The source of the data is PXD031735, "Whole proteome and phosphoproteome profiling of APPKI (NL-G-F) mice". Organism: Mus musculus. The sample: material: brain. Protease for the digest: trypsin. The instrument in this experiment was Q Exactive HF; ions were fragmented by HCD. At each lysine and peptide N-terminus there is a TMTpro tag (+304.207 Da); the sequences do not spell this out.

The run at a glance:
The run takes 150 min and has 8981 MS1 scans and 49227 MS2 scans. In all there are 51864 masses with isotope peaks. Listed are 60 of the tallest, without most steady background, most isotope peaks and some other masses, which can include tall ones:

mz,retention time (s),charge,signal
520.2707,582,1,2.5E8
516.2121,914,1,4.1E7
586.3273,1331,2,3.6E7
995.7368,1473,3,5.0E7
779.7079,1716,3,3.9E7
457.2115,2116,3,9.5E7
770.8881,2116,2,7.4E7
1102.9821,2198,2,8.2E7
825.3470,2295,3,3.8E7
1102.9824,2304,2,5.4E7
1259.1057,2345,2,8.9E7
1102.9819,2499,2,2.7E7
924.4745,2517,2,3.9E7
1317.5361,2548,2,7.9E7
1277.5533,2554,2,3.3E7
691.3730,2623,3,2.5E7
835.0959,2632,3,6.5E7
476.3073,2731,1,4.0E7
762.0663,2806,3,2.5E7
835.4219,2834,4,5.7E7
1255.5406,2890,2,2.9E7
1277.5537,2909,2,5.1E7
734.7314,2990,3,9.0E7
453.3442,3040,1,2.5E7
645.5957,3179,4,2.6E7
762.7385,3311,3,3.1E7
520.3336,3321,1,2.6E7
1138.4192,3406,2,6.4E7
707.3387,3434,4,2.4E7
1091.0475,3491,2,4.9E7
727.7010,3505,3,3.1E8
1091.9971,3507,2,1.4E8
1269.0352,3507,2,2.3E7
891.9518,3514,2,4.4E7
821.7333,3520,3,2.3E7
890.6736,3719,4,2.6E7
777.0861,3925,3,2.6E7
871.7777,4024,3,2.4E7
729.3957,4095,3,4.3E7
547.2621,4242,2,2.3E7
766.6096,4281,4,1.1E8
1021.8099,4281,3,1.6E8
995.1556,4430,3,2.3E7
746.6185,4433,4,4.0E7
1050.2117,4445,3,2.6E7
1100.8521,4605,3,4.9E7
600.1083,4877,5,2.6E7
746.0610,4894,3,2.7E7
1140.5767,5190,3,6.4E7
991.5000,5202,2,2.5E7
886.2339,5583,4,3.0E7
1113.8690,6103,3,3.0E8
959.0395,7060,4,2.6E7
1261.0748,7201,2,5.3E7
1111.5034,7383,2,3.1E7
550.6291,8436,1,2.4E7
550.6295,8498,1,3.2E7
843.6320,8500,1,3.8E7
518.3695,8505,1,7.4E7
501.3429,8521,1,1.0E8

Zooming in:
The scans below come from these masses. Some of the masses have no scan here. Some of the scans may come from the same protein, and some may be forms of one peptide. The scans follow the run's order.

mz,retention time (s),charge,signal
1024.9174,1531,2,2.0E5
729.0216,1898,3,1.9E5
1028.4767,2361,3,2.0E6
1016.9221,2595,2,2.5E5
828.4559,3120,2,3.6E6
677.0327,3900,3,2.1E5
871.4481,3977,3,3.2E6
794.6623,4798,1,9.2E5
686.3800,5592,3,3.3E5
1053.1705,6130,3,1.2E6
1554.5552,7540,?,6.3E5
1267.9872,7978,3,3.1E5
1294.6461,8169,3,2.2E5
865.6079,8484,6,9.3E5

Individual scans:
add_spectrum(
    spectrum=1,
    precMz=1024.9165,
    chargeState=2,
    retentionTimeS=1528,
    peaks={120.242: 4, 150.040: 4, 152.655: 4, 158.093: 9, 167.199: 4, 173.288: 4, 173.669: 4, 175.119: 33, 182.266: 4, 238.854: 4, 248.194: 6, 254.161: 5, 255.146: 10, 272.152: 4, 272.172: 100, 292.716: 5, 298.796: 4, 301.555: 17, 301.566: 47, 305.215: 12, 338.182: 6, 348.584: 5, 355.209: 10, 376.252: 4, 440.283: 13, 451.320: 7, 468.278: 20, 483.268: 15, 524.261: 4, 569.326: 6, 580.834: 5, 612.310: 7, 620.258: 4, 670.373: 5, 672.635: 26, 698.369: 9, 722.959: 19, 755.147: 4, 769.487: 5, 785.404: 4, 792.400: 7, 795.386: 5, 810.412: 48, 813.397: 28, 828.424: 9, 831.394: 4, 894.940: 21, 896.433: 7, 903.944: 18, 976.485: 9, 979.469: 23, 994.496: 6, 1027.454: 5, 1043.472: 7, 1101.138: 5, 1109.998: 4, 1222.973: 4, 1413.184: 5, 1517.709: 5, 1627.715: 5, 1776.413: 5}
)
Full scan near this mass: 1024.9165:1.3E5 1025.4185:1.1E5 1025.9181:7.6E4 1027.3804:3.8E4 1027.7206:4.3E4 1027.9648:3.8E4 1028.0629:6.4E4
Putative peptide: YTEDM[Oxidation]T[Phospho]PTEQT[Phospho]PR
Confidence in the match: 99%
Ion assignments:
ion	m/z
y1 +R	175.119
y2 +P	272.172
b1 +Y	468.278
b2 +T	569.326
b3 +E	698.369
b4 +D	813.397
y1-17	158.093
y2-18	254.161
y2-17	255.146
y3-98	355.209
y4-98	483.268
y5-98	612.310
y7-98	810.412
b4-18	795.386
b5-64	896.433
b6-98	1043.472
a1	440.283
a3	670.373
a4	785.404
tag ion	305.215

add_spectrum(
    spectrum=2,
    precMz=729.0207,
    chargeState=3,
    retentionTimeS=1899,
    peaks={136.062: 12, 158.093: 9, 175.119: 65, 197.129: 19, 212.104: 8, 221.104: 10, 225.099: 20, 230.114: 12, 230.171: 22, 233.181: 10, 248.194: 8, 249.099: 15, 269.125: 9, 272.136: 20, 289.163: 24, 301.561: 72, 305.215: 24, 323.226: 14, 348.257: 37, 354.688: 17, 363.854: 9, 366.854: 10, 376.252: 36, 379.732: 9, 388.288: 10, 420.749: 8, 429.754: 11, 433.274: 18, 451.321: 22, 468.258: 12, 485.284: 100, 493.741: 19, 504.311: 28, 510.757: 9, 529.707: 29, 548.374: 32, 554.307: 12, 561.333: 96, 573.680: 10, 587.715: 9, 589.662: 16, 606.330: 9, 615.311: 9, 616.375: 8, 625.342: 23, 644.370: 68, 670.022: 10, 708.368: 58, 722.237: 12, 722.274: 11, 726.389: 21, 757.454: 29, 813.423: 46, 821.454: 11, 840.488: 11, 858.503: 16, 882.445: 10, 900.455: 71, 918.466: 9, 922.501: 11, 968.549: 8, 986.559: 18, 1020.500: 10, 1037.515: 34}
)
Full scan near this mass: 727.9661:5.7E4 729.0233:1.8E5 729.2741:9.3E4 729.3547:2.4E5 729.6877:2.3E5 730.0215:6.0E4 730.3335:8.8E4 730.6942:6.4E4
Putative peptide: AGAGM[Oxidation]ITQHSSTAS[Phospho]PVNR
Confidence in the match: 99%
Ion assignments:
ion	m/z
y1 +R	175.119
y2 +N	289.163
y4 +PV	485.284
b1 +A	376.252
b2 +G	433.274
b3 +A	504.311
b4 +G	561.333
b5 +M[Oxidation]	708.368
b6 +I	821.454
b7 +T	922.501
y1-17	158.093
y2-17	272.136
y4-17	468.258
y5-98	554.307
y6-98	625.342
y7-98	726.389
y8-98	813.423
y9-98	900.455
y10-98	1037.515
b5-64	644.370
b6-64	757.454
b7-64	858.503
b8-64	986.559
a1	348.257
internal PV	197.129
internal TQ-18	212.104
internal HS	225.099
internal TQ	230.114
tag ion	305.215

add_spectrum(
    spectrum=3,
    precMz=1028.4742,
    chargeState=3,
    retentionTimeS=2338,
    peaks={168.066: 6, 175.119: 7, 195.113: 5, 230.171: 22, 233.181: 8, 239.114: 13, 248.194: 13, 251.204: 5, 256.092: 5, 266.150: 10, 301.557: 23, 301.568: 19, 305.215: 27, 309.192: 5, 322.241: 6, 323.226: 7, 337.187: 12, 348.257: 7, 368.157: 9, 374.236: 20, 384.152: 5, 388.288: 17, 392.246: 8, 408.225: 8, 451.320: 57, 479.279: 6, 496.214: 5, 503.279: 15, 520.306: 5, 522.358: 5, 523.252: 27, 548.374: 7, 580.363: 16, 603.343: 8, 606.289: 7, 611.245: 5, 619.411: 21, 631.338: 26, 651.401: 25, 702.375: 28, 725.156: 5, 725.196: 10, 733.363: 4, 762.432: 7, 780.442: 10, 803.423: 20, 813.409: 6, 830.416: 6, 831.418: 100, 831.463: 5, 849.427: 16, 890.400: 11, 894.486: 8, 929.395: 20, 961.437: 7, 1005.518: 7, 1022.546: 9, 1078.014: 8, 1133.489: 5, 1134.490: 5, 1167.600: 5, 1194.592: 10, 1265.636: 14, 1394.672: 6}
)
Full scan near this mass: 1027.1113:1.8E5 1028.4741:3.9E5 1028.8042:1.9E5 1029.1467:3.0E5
Putative peptide: S[Phospho]EQAEPPAAADTHEAGDQNEAEK
Confidence in the match: 99%
Ion assignments:
ion	m/z
y1 +K	451.320
y2 +E	580.363
y3 +A	651.401
y4 +E	780.442
y5 +N	894.486
y6 +Q	1022.546
y8 +GD	1194.592
y9 +A	1265.636
y10 +E	1394.672
y18^2	1078.014
b5	929.395
y4-18	762.432
y6-17	1005.518
b2-98	503.279
b3-98	631.338
b4-98	702.375
b5-98	831.418
b9-98	1167.600
internal PP	195.113
internal TH	239.114
internal PPA	266.150
internal PPAA	337.187
internal THE	368.157
internal PPAAA	408.225
internal PPAAAD	523.252
tag ion	305.215

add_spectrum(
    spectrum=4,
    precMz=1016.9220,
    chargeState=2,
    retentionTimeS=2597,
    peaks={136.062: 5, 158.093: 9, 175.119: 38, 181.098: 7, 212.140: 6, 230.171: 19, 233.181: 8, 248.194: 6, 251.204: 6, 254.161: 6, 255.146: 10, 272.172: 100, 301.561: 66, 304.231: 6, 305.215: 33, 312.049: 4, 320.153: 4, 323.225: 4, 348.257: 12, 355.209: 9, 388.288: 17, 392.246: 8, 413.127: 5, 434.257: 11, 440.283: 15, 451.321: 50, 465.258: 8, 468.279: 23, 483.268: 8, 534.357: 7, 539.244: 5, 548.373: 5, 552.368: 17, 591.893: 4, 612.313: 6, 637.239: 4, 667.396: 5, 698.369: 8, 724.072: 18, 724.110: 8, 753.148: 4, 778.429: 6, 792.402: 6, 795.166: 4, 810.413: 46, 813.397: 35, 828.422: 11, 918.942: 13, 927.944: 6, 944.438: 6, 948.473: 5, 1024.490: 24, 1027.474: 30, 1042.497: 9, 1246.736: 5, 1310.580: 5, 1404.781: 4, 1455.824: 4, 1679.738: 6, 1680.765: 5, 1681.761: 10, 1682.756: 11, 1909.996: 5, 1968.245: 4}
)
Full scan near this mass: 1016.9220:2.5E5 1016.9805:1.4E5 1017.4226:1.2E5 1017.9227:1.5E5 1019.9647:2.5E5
Against scan 1, this peptide measures about 15.99 Da lighter. Shared peaks include scan 1's b1, b3, b4, y1 and y2.
Putative peptide: YTEDMT[Phospho]PTEQT[Phospho]PR
Confidence in the match: 99%
Ion assignments:
ion	m/z
y1 +R	175.119
y2 +P	272.172
b1 +Y	468.279
b3 +TE	698.369
b4 +D	813.397
b5 +M	944.438
y1-17	158.093
y2-18	254.161
y2-17	255.146
y3-98	355.209
y4-98	483.268
y5-98	612.313
y7-98	810.413
b6-98	1027.474
a1	440.283
tag ion	305.215

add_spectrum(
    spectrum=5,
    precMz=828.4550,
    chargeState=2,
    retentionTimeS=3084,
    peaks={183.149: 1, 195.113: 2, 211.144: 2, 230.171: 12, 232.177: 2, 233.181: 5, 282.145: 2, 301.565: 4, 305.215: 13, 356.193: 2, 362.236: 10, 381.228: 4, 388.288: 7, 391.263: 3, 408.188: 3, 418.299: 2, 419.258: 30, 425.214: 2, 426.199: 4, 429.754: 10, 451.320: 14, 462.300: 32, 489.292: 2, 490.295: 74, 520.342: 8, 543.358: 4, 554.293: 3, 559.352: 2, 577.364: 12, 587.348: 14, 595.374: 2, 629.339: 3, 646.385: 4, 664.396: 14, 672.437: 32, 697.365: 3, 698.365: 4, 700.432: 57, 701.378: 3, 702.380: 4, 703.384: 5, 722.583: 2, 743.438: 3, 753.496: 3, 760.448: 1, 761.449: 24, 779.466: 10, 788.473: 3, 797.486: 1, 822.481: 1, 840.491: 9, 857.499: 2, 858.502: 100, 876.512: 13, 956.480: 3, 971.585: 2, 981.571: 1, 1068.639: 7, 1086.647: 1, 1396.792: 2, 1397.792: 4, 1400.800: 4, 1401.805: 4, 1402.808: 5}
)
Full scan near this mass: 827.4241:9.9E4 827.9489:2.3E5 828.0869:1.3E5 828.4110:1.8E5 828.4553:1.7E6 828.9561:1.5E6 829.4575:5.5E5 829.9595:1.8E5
Putative peptide: GGAPLPPSGS[Phospho]K
Confidence in the match: 95%
Next best: GGAPLPPS[Phospho]GSK (5%)
These differ only in where the modification sits.
Ion assignments for the leading candidate:
ion	m/z
y1 +K	451.320
y6	956.480
b1 +G	362.236
b2 +G	419.258
b3 +A	490.295
b4 +P	587.348
b5 +L	700.432
b6 +P	797.486
b8 +PS	981.571
y2-98	520.342
y3-98	577.364
y4-98	664.396
y5-98	761.449
y5-98^2	381.228
y6-98	858.502
y6-98^2	429.754
y7-98	971.585
y8-98	1068.639
a2	391.263
a3	462.300
a4	559.352
a5	672.437
parent-98^2	779.466
internal PL-28	183.149
internal PP	195.113
internal PL	211.144
internal PPS	282.145
tag ion	305.215

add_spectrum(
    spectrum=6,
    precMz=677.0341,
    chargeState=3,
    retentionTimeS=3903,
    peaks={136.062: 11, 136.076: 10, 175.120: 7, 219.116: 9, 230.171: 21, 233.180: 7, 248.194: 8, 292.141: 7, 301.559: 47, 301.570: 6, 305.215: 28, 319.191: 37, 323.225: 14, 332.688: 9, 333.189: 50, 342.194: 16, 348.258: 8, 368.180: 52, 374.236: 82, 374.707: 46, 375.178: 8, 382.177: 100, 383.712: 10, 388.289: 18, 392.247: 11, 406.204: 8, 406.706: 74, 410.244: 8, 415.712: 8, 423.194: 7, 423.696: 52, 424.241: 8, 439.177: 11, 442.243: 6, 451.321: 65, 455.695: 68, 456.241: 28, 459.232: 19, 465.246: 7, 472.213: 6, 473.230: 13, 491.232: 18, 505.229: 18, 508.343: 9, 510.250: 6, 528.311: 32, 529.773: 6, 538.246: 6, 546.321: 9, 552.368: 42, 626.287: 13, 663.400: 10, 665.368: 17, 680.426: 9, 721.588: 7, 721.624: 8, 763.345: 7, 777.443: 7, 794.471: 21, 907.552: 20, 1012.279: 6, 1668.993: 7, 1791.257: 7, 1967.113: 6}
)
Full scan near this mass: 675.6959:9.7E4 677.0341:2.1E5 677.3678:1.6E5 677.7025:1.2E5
Putative peptide: S[Phospho]PGHM[Oxidation]VILNQTK
Confidence in the match: 99%
Ion assignments:
ion	m/z
y1 +K	451.321
y2 +T	552.368
y3 +Q	680.426
y4 +N	794.471
y5 +L	907.552
b1 +S[Phospho]	472.213
b3 +PG	626.287
b4 +H	763.345
b4^2	382.177
b5^2 +M[Oxidation]	455.695
b6^2 +V	505.229
y3-17	663.400
y4-17	777.443
b3-98	528.311
b4-98	665.368
b4-98^2	333.189
b5-98^2	406.706
b6-98^2	456.241
internal PGH	292.141
internal PGHM[Oxidation]	439.177
internal PGHM[Oxidation]V	538.246
tag ion	305.215

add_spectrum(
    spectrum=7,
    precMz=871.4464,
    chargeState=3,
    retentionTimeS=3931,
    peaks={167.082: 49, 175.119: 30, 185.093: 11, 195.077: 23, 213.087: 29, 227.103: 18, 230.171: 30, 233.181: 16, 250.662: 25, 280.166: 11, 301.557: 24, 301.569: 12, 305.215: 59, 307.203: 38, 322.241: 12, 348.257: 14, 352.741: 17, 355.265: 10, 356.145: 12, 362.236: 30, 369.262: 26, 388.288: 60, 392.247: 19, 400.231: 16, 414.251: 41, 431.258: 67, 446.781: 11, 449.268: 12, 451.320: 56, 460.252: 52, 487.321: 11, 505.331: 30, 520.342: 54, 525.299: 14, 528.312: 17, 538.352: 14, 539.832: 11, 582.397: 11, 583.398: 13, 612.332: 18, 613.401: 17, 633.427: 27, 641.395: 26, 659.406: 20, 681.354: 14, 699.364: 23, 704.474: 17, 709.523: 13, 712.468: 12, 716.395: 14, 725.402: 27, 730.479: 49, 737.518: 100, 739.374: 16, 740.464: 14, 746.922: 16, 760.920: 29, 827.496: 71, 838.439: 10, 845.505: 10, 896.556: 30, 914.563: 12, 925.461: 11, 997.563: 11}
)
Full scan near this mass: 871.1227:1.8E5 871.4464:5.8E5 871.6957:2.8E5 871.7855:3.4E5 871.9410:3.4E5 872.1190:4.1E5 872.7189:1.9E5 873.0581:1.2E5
Putative peptide: KPGNNEGSGAPS[Phospho]PLS[Phospho]K
Confidence in the match: 65%
Next best: KPGNNEGS[Phospho]GAPSPLS[Phospho]K (25%)
These differ only in where the modification sits.
Ion assignments for the leading candidate:
ion	m/z
y1 +K	451.320
b1 +K	737.518
b1^2	369.262
b9^2	725.402
b10^2 +A	760.920
y2-98	520.342
y3-98	633.427
y4-98	730.479
b9-18^2	716.395
a1	709.523
tag ion	305.215

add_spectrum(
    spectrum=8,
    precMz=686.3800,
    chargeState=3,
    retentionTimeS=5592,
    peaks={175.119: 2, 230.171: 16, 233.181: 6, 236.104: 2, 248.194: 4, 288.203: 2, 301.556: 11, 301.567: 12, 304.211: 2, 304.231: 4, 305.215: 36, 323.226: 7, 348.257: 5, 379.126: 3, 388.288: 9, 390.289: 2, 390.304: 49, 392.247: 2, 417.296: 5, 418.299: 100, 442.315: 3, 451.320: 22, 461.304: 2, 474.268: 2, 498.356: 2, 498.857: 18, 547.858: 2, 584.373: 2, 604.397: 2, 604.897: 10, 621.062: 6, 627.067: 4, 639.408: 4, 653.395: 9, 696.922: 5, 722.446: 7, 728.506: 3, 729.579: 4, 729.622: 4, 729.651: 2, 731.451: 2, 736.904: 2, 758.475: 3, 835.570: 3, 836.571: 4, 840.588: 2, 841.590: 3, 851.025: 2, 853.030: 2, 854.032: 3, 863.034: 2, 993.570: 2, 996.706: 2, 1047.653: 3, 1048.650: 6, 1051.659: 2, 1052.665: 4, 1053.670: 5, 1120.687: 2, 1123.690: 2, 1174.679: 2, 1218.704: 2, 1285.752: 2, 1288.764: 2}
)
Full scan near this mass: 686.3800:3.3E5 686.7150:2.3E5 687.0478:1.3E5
Putative peptide: IPS[Phospho]S[Phospho]PDLKK
Confidence in the match: 99%
Ion assignments:
ion	m/z
y1 +K	451.320
y2^2 +K	442.315
y3 +L	996.706
y3^2	498.857
y5^2 +PD	604.897
b1 +I	418.299
y4-17^2	547.858
y6-98^2	639.408
b3-98	584.373
a1	390.304
internal PDLK	758.475
tag ion	305.215

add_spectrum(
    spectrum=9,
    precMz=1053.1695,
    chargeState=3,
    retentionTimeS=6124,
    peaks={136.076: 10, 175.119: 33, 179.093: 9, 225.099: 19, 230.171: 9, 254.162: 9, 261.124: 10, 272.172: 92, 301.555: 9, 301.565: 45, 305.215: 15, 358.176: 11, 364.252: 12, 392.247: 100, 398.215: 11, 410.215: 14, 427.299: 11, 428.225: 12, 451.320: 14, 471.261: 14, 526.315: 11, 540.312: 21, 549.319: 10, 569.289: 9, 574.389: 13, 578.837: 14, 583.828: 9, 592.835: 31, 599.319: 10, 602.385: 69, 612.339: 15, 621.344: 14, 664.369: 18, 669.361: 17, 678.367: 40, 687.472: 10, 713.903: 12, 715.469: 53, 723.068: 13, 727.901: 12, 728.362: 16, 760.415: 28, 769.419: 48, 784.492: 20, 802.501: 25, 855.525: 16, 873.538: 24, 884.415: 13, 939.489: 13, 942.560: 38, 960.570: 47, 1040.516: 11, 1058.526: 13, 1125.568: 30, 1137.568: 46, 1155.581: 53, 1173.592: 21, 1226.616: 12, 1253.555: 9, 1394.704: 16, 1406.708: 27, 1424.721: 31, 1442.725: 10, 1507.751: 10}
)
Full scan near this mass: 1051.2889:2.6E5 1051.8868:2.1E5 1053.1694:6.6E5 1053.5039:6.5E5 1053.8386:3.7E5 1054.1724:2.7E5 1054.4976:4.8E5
Putative peptide: SPLLSASHSGNVT[Phospho]PTAPPYLQESS[Phospho]PR
Confidence in the match: 85%
Next best: SPLLSASHSGNVT[Phospho]PTAPPYLQES[Phospho]SPR (15%)
These differ only in where the modification sits.
Ion assignments for the leading candidate:
ion	m/z
y1 +R	175.119
y2 +P	272.172
y10	1253.555
b1 +S	392.247
b3 +PL	602.385
b4 +L	715.469
b5 +S	802.501
b6 +A	873.538
b7 +S	960.570
b8^2 +H	549.319
b9^2 +S	592.835
b10^2 +G	621.344
b11^2 +N	678.367
b12^2 +V	727.901
y2-18	254.162
y4-98	428.225
y9-98	1058.526
y10-98	1155.581
y11-98	1226.616
y13-98	1424.721
b5-18	784.492
b6-18	855.525
b7-18	942.560
b8-18^2	540.312
b9-18^2	583.828
b10-18^2	612.339
b11-18^2	669.361
b13-98^2	769.419
a1	364.252
a3	574.389
a4	687.472
internal SH	225.099
internal PY	261.124
internal PPY	358.176
internal PPYL	471.261
internal PPYLQ	599.319
internal PPYLQE	728.362
imm(Y)	136.076
tag ion	305.215

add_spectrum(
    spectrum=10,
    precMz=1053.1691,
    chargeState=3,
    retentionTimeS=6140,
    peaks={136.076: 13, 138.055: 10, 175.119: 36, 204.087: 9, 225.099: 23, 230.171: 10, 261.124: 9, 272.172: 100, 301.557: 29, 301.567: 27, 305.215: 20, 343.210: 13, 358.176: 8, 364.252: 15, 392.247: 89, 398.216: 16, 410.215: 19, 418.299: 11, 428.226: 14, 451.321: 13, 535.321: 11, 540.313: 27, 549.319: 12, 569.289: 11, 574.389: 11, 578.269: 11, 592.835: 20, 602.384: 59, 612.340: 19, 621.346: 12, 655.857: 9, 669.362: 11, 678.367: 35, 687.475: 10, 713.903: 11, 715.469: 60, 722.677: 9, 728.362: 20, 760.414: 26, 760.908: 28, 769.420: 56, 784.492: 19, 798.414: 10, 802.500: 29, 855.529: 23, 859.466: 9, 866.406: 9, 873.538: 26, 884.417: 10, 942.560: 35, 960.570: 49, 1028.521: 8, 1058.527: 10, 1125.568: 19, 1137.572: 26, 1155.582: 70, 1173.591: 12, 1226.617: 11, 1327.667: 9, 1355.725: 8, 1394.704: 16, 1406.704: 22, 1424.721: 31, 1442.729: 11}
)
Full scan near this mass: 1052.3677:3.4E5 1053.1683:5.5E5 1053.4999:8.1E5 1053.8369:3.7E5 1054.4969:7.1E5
The same precursor as scan 9 and at about the same time. The peaks in common include that scan's b6, b7, b8^2, b9^2, b10^2, b11^2, y1 and y2.
Putative peptide: SPLLSASHSGNVT[Phospho]PTAPPYLQESS[Phospho]PR
Confidence in the match: 75%
Next best: SPLLSASHSGNVT[Phospho]PTAPPYLQES[Phospho]SPR (20%)
These differ only in where the modification sits.
Ion assignments for the leading candidate:
ion	m/z
y1 +R	175.119
y2 +P	272.172
b1 +S	392.247
b3 +PL	602.384
b4 +L	715.469
b5 +S	802.500
b6 +A	873.538
b7 +S	960.570
b8^2 +H	549.319
b9^2 +S	592.835
b10^2 +G	621.346
b11 +N	1355.725
b11^2	678.367
y4-98	428.226
y7-98	798.414
y9-98	1058.527
y10-98	1155.582
y11-98	1226.617
y12-98	1327.667
y13-98	1424.721
b5-18	784.492
b6-18	855.529
b7-18	942.560
b8-18^2	540.313
b10-18^2	612.340
b11-18^2	669.362
b13-98^2	769.420
a1	364.252
a3	574.389
a4	687.475
internal SH	225.099
internal PY	261.124
internal PPY	358.176
internal PPYLQE	728.362
imm(Y)	136.076
tag ion	305.215

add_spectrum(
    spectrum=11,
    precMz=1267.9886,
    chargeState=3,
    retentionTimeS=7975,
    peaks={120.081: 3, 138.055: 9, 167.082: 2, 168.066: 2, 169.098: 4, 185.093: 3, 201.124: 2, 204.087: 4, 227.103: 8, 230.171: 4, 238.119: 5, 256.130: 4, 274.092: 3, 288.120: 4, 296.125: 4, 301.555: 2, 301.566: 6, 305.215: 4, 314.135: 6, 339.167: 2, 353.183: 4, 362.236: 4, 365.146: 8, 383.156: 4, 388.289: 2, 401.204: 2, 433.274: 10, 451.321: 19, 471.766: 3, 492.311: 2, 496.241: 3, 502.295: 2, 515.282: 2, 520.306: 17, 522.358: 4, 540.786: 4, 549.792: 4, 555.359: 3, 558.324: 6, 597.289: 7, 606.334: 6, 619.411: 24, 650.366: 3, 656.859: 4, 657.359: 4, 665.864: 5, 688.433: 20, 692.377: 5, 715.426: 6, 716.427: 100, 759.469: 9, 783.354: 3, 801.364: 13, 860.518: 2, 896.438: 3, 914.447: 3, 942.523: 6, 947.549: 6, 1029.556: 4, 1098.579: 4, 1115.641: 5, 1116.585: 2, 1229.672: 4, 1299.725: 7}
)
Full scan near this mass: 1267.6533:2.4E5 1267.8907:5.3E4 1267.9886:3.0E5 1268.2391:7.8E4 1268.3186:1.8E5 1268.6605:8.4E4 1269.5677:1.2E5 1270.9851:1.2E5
Putative peptide: GASPVPESSLTADLLSVDAFAAPSPASTAS[Phospho]PAK selected as M+1
Confidence in the match: 99%
Ion assignments:
ion	m/z
y1 +K	451.321
y2 +A	522.358
y3 +P	619.411
b1 +G	362.236
b2 +A	433.274
b3 +S	520.306
b5 +PV	716.427
b7 +PE	942.523
b8 +S	1029.556
b9 +S	1116.585
b10 +L	1229.672
y4-98	688.433
y5-98	759.469
y6-98	860.518
y7-98	947.549
y9-98	1115.641
y9-98^2	558.324
y11-98	1299.725
y11-98^2	650.366
b3-18	502.295
b9-18	1098.579
a3	492.311
internal SP-18	167.082
internal AP	169.098
internal SP	185.093
internal SL	201.124
internal PE	227.103
internal ASP-18	238.119
internal ASP	256.130
internal TAD	288.120
internal PES-18	296.125
internal PES	314.135
internal APSP	353.183
internal LTAD	401.204
internal PVPESS	597.289
imm(F)	120.081
tag ion	305.215

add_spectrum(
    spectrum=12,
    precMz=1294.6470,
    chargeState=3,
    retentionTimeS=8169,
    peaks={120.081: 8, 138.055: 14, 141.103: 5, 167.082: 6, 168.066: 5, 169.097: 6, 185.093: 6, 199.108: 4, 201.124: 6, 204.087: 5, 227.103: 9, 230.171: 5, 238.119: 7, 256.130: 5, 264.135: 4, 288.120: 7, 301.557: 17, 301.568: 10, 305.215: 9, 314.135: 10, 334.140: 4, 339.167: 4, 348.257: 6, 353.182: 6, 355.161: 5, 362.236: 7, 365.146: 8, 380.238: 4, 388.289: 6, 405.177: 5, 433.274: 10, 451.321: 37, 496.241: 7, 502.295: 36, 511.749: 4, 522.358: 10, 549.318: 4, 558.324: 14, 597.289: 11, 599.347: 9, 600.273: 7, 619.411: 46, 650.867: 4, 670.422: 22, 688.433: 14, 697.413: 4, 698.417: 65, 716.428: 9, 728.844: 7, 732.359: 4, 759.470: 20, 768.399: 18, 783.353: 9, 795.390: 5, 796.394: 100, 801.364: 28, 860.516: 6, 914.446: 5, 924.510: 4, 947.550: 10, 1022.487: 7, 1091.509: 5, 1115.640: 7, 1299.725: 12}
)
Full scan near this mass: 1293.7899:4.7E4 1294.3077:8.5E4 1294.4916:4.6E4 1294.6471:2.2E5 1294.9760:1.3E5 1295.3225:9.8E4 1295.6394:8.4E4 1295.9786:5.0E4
Putative peptide: GAS[Phospho]PVPESSLTADLLSVDAFAAPSPASTAS[Phospho]PAK selected as M+1
Confidence in the match: 90%
Ion assignments:
ion	m/z
y1 +K	451.321
y2 +A	522.358
y3 +P	619.411
b1 +G	362.236
b2 +A	433.274
b3 +S[Phospho]	600.273
b5 +PV	796.394
b7 +PE	1022.487
y4-98	688.433
y4-18	768.399
y5-98	759.470
y5-98^2	380.238
y6-98	860.516
y7-98	947.550
y9-98	1115.640
y9-98^2	558.324
y11-98	1299.725
b3-98	502.295
b4-98	599.347
b5-98	698.417
b7-98	924.510
b8-18	1091.509
internal AP-28	141.103
internal PS-18	167.082
internal AP	169.097
internal PS	185.093
internal PE-28	199.108
internal SL	201.124
internal PE	227.103
internal APS-18	238.119
internal APS	256.130
internal TAD	288.120
internal PES	314.135
internal DAF	334.140
internal APSP	353.182
internal DAFA	405.177
internal PVPESS	597.289
imm(F)	120.081
tag ion	305.215

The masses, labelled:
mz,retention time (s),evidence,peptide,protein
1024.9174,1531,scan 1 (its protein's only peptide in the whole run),YTEDM[Oxidation]T[Phospho]PTEQT[Phospho]PR,Prickle2 (rests on one peptide)
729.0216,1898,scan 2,AGAGM[Oxidation]ITQHSSTAS[Phospho]PVNR,Sltm
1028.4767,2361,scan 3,S[Phospho]EQAEPPAAADTHEAGDQNEAEK,Nherf1
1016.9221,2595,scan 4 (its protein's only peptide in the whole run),YTEDMT[Phospho]PTEQT[Phospho]PR,Prickle2 (rests on one peptide)
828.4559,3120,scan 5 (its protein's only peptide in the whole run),GGAPLPPSGS[Phospho]K (site uncertain),Slc32a1 (rests on one peptide)
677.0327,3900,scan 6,S[Phospho]PGHM[Oxidation]VILNQTK,Sltm
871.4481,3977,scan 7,KPGNNEGSGAPS[Phospho]PLS[Phospho]K (site uncertain),Snap91
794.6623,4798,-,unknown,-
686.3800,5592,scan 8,IPS[Phospho]S[Phospho]PDLKK,Kcna2
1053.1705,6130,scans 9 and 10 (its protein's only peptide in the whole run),SPLLSASHSGNVT[Phospho]PTAPPYLQESS[Phospho]PR (site uncertain),Pip4p2 (rests on one peptide)
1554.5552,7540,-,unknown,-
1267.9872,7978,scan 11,GASPVPESSLTADLLSVDAFAAPSPASTAS[Phospho]PAK selected as M+1,Snap91
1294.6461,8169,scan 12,GAS[Phospho]PVPESSLTADLLSVDAFAAPSPASTAS[Phospho]PAK selected as M+1,Snap91
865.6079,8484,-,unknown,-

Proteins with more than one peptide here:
- Scans 2 and 6: 2 peptides of SAFB-like transcription modulator (Sltm, Q8CH25). These scans cover residues 552-563 and 986-1003 of its 1031 residues.
- Scans 7, 11 and 12: 2 peptides of Clathrin coat assembly protein AP180 (Snap91, Q61548). These scans cover residues 289-304 and 598-630 of its 901 residues.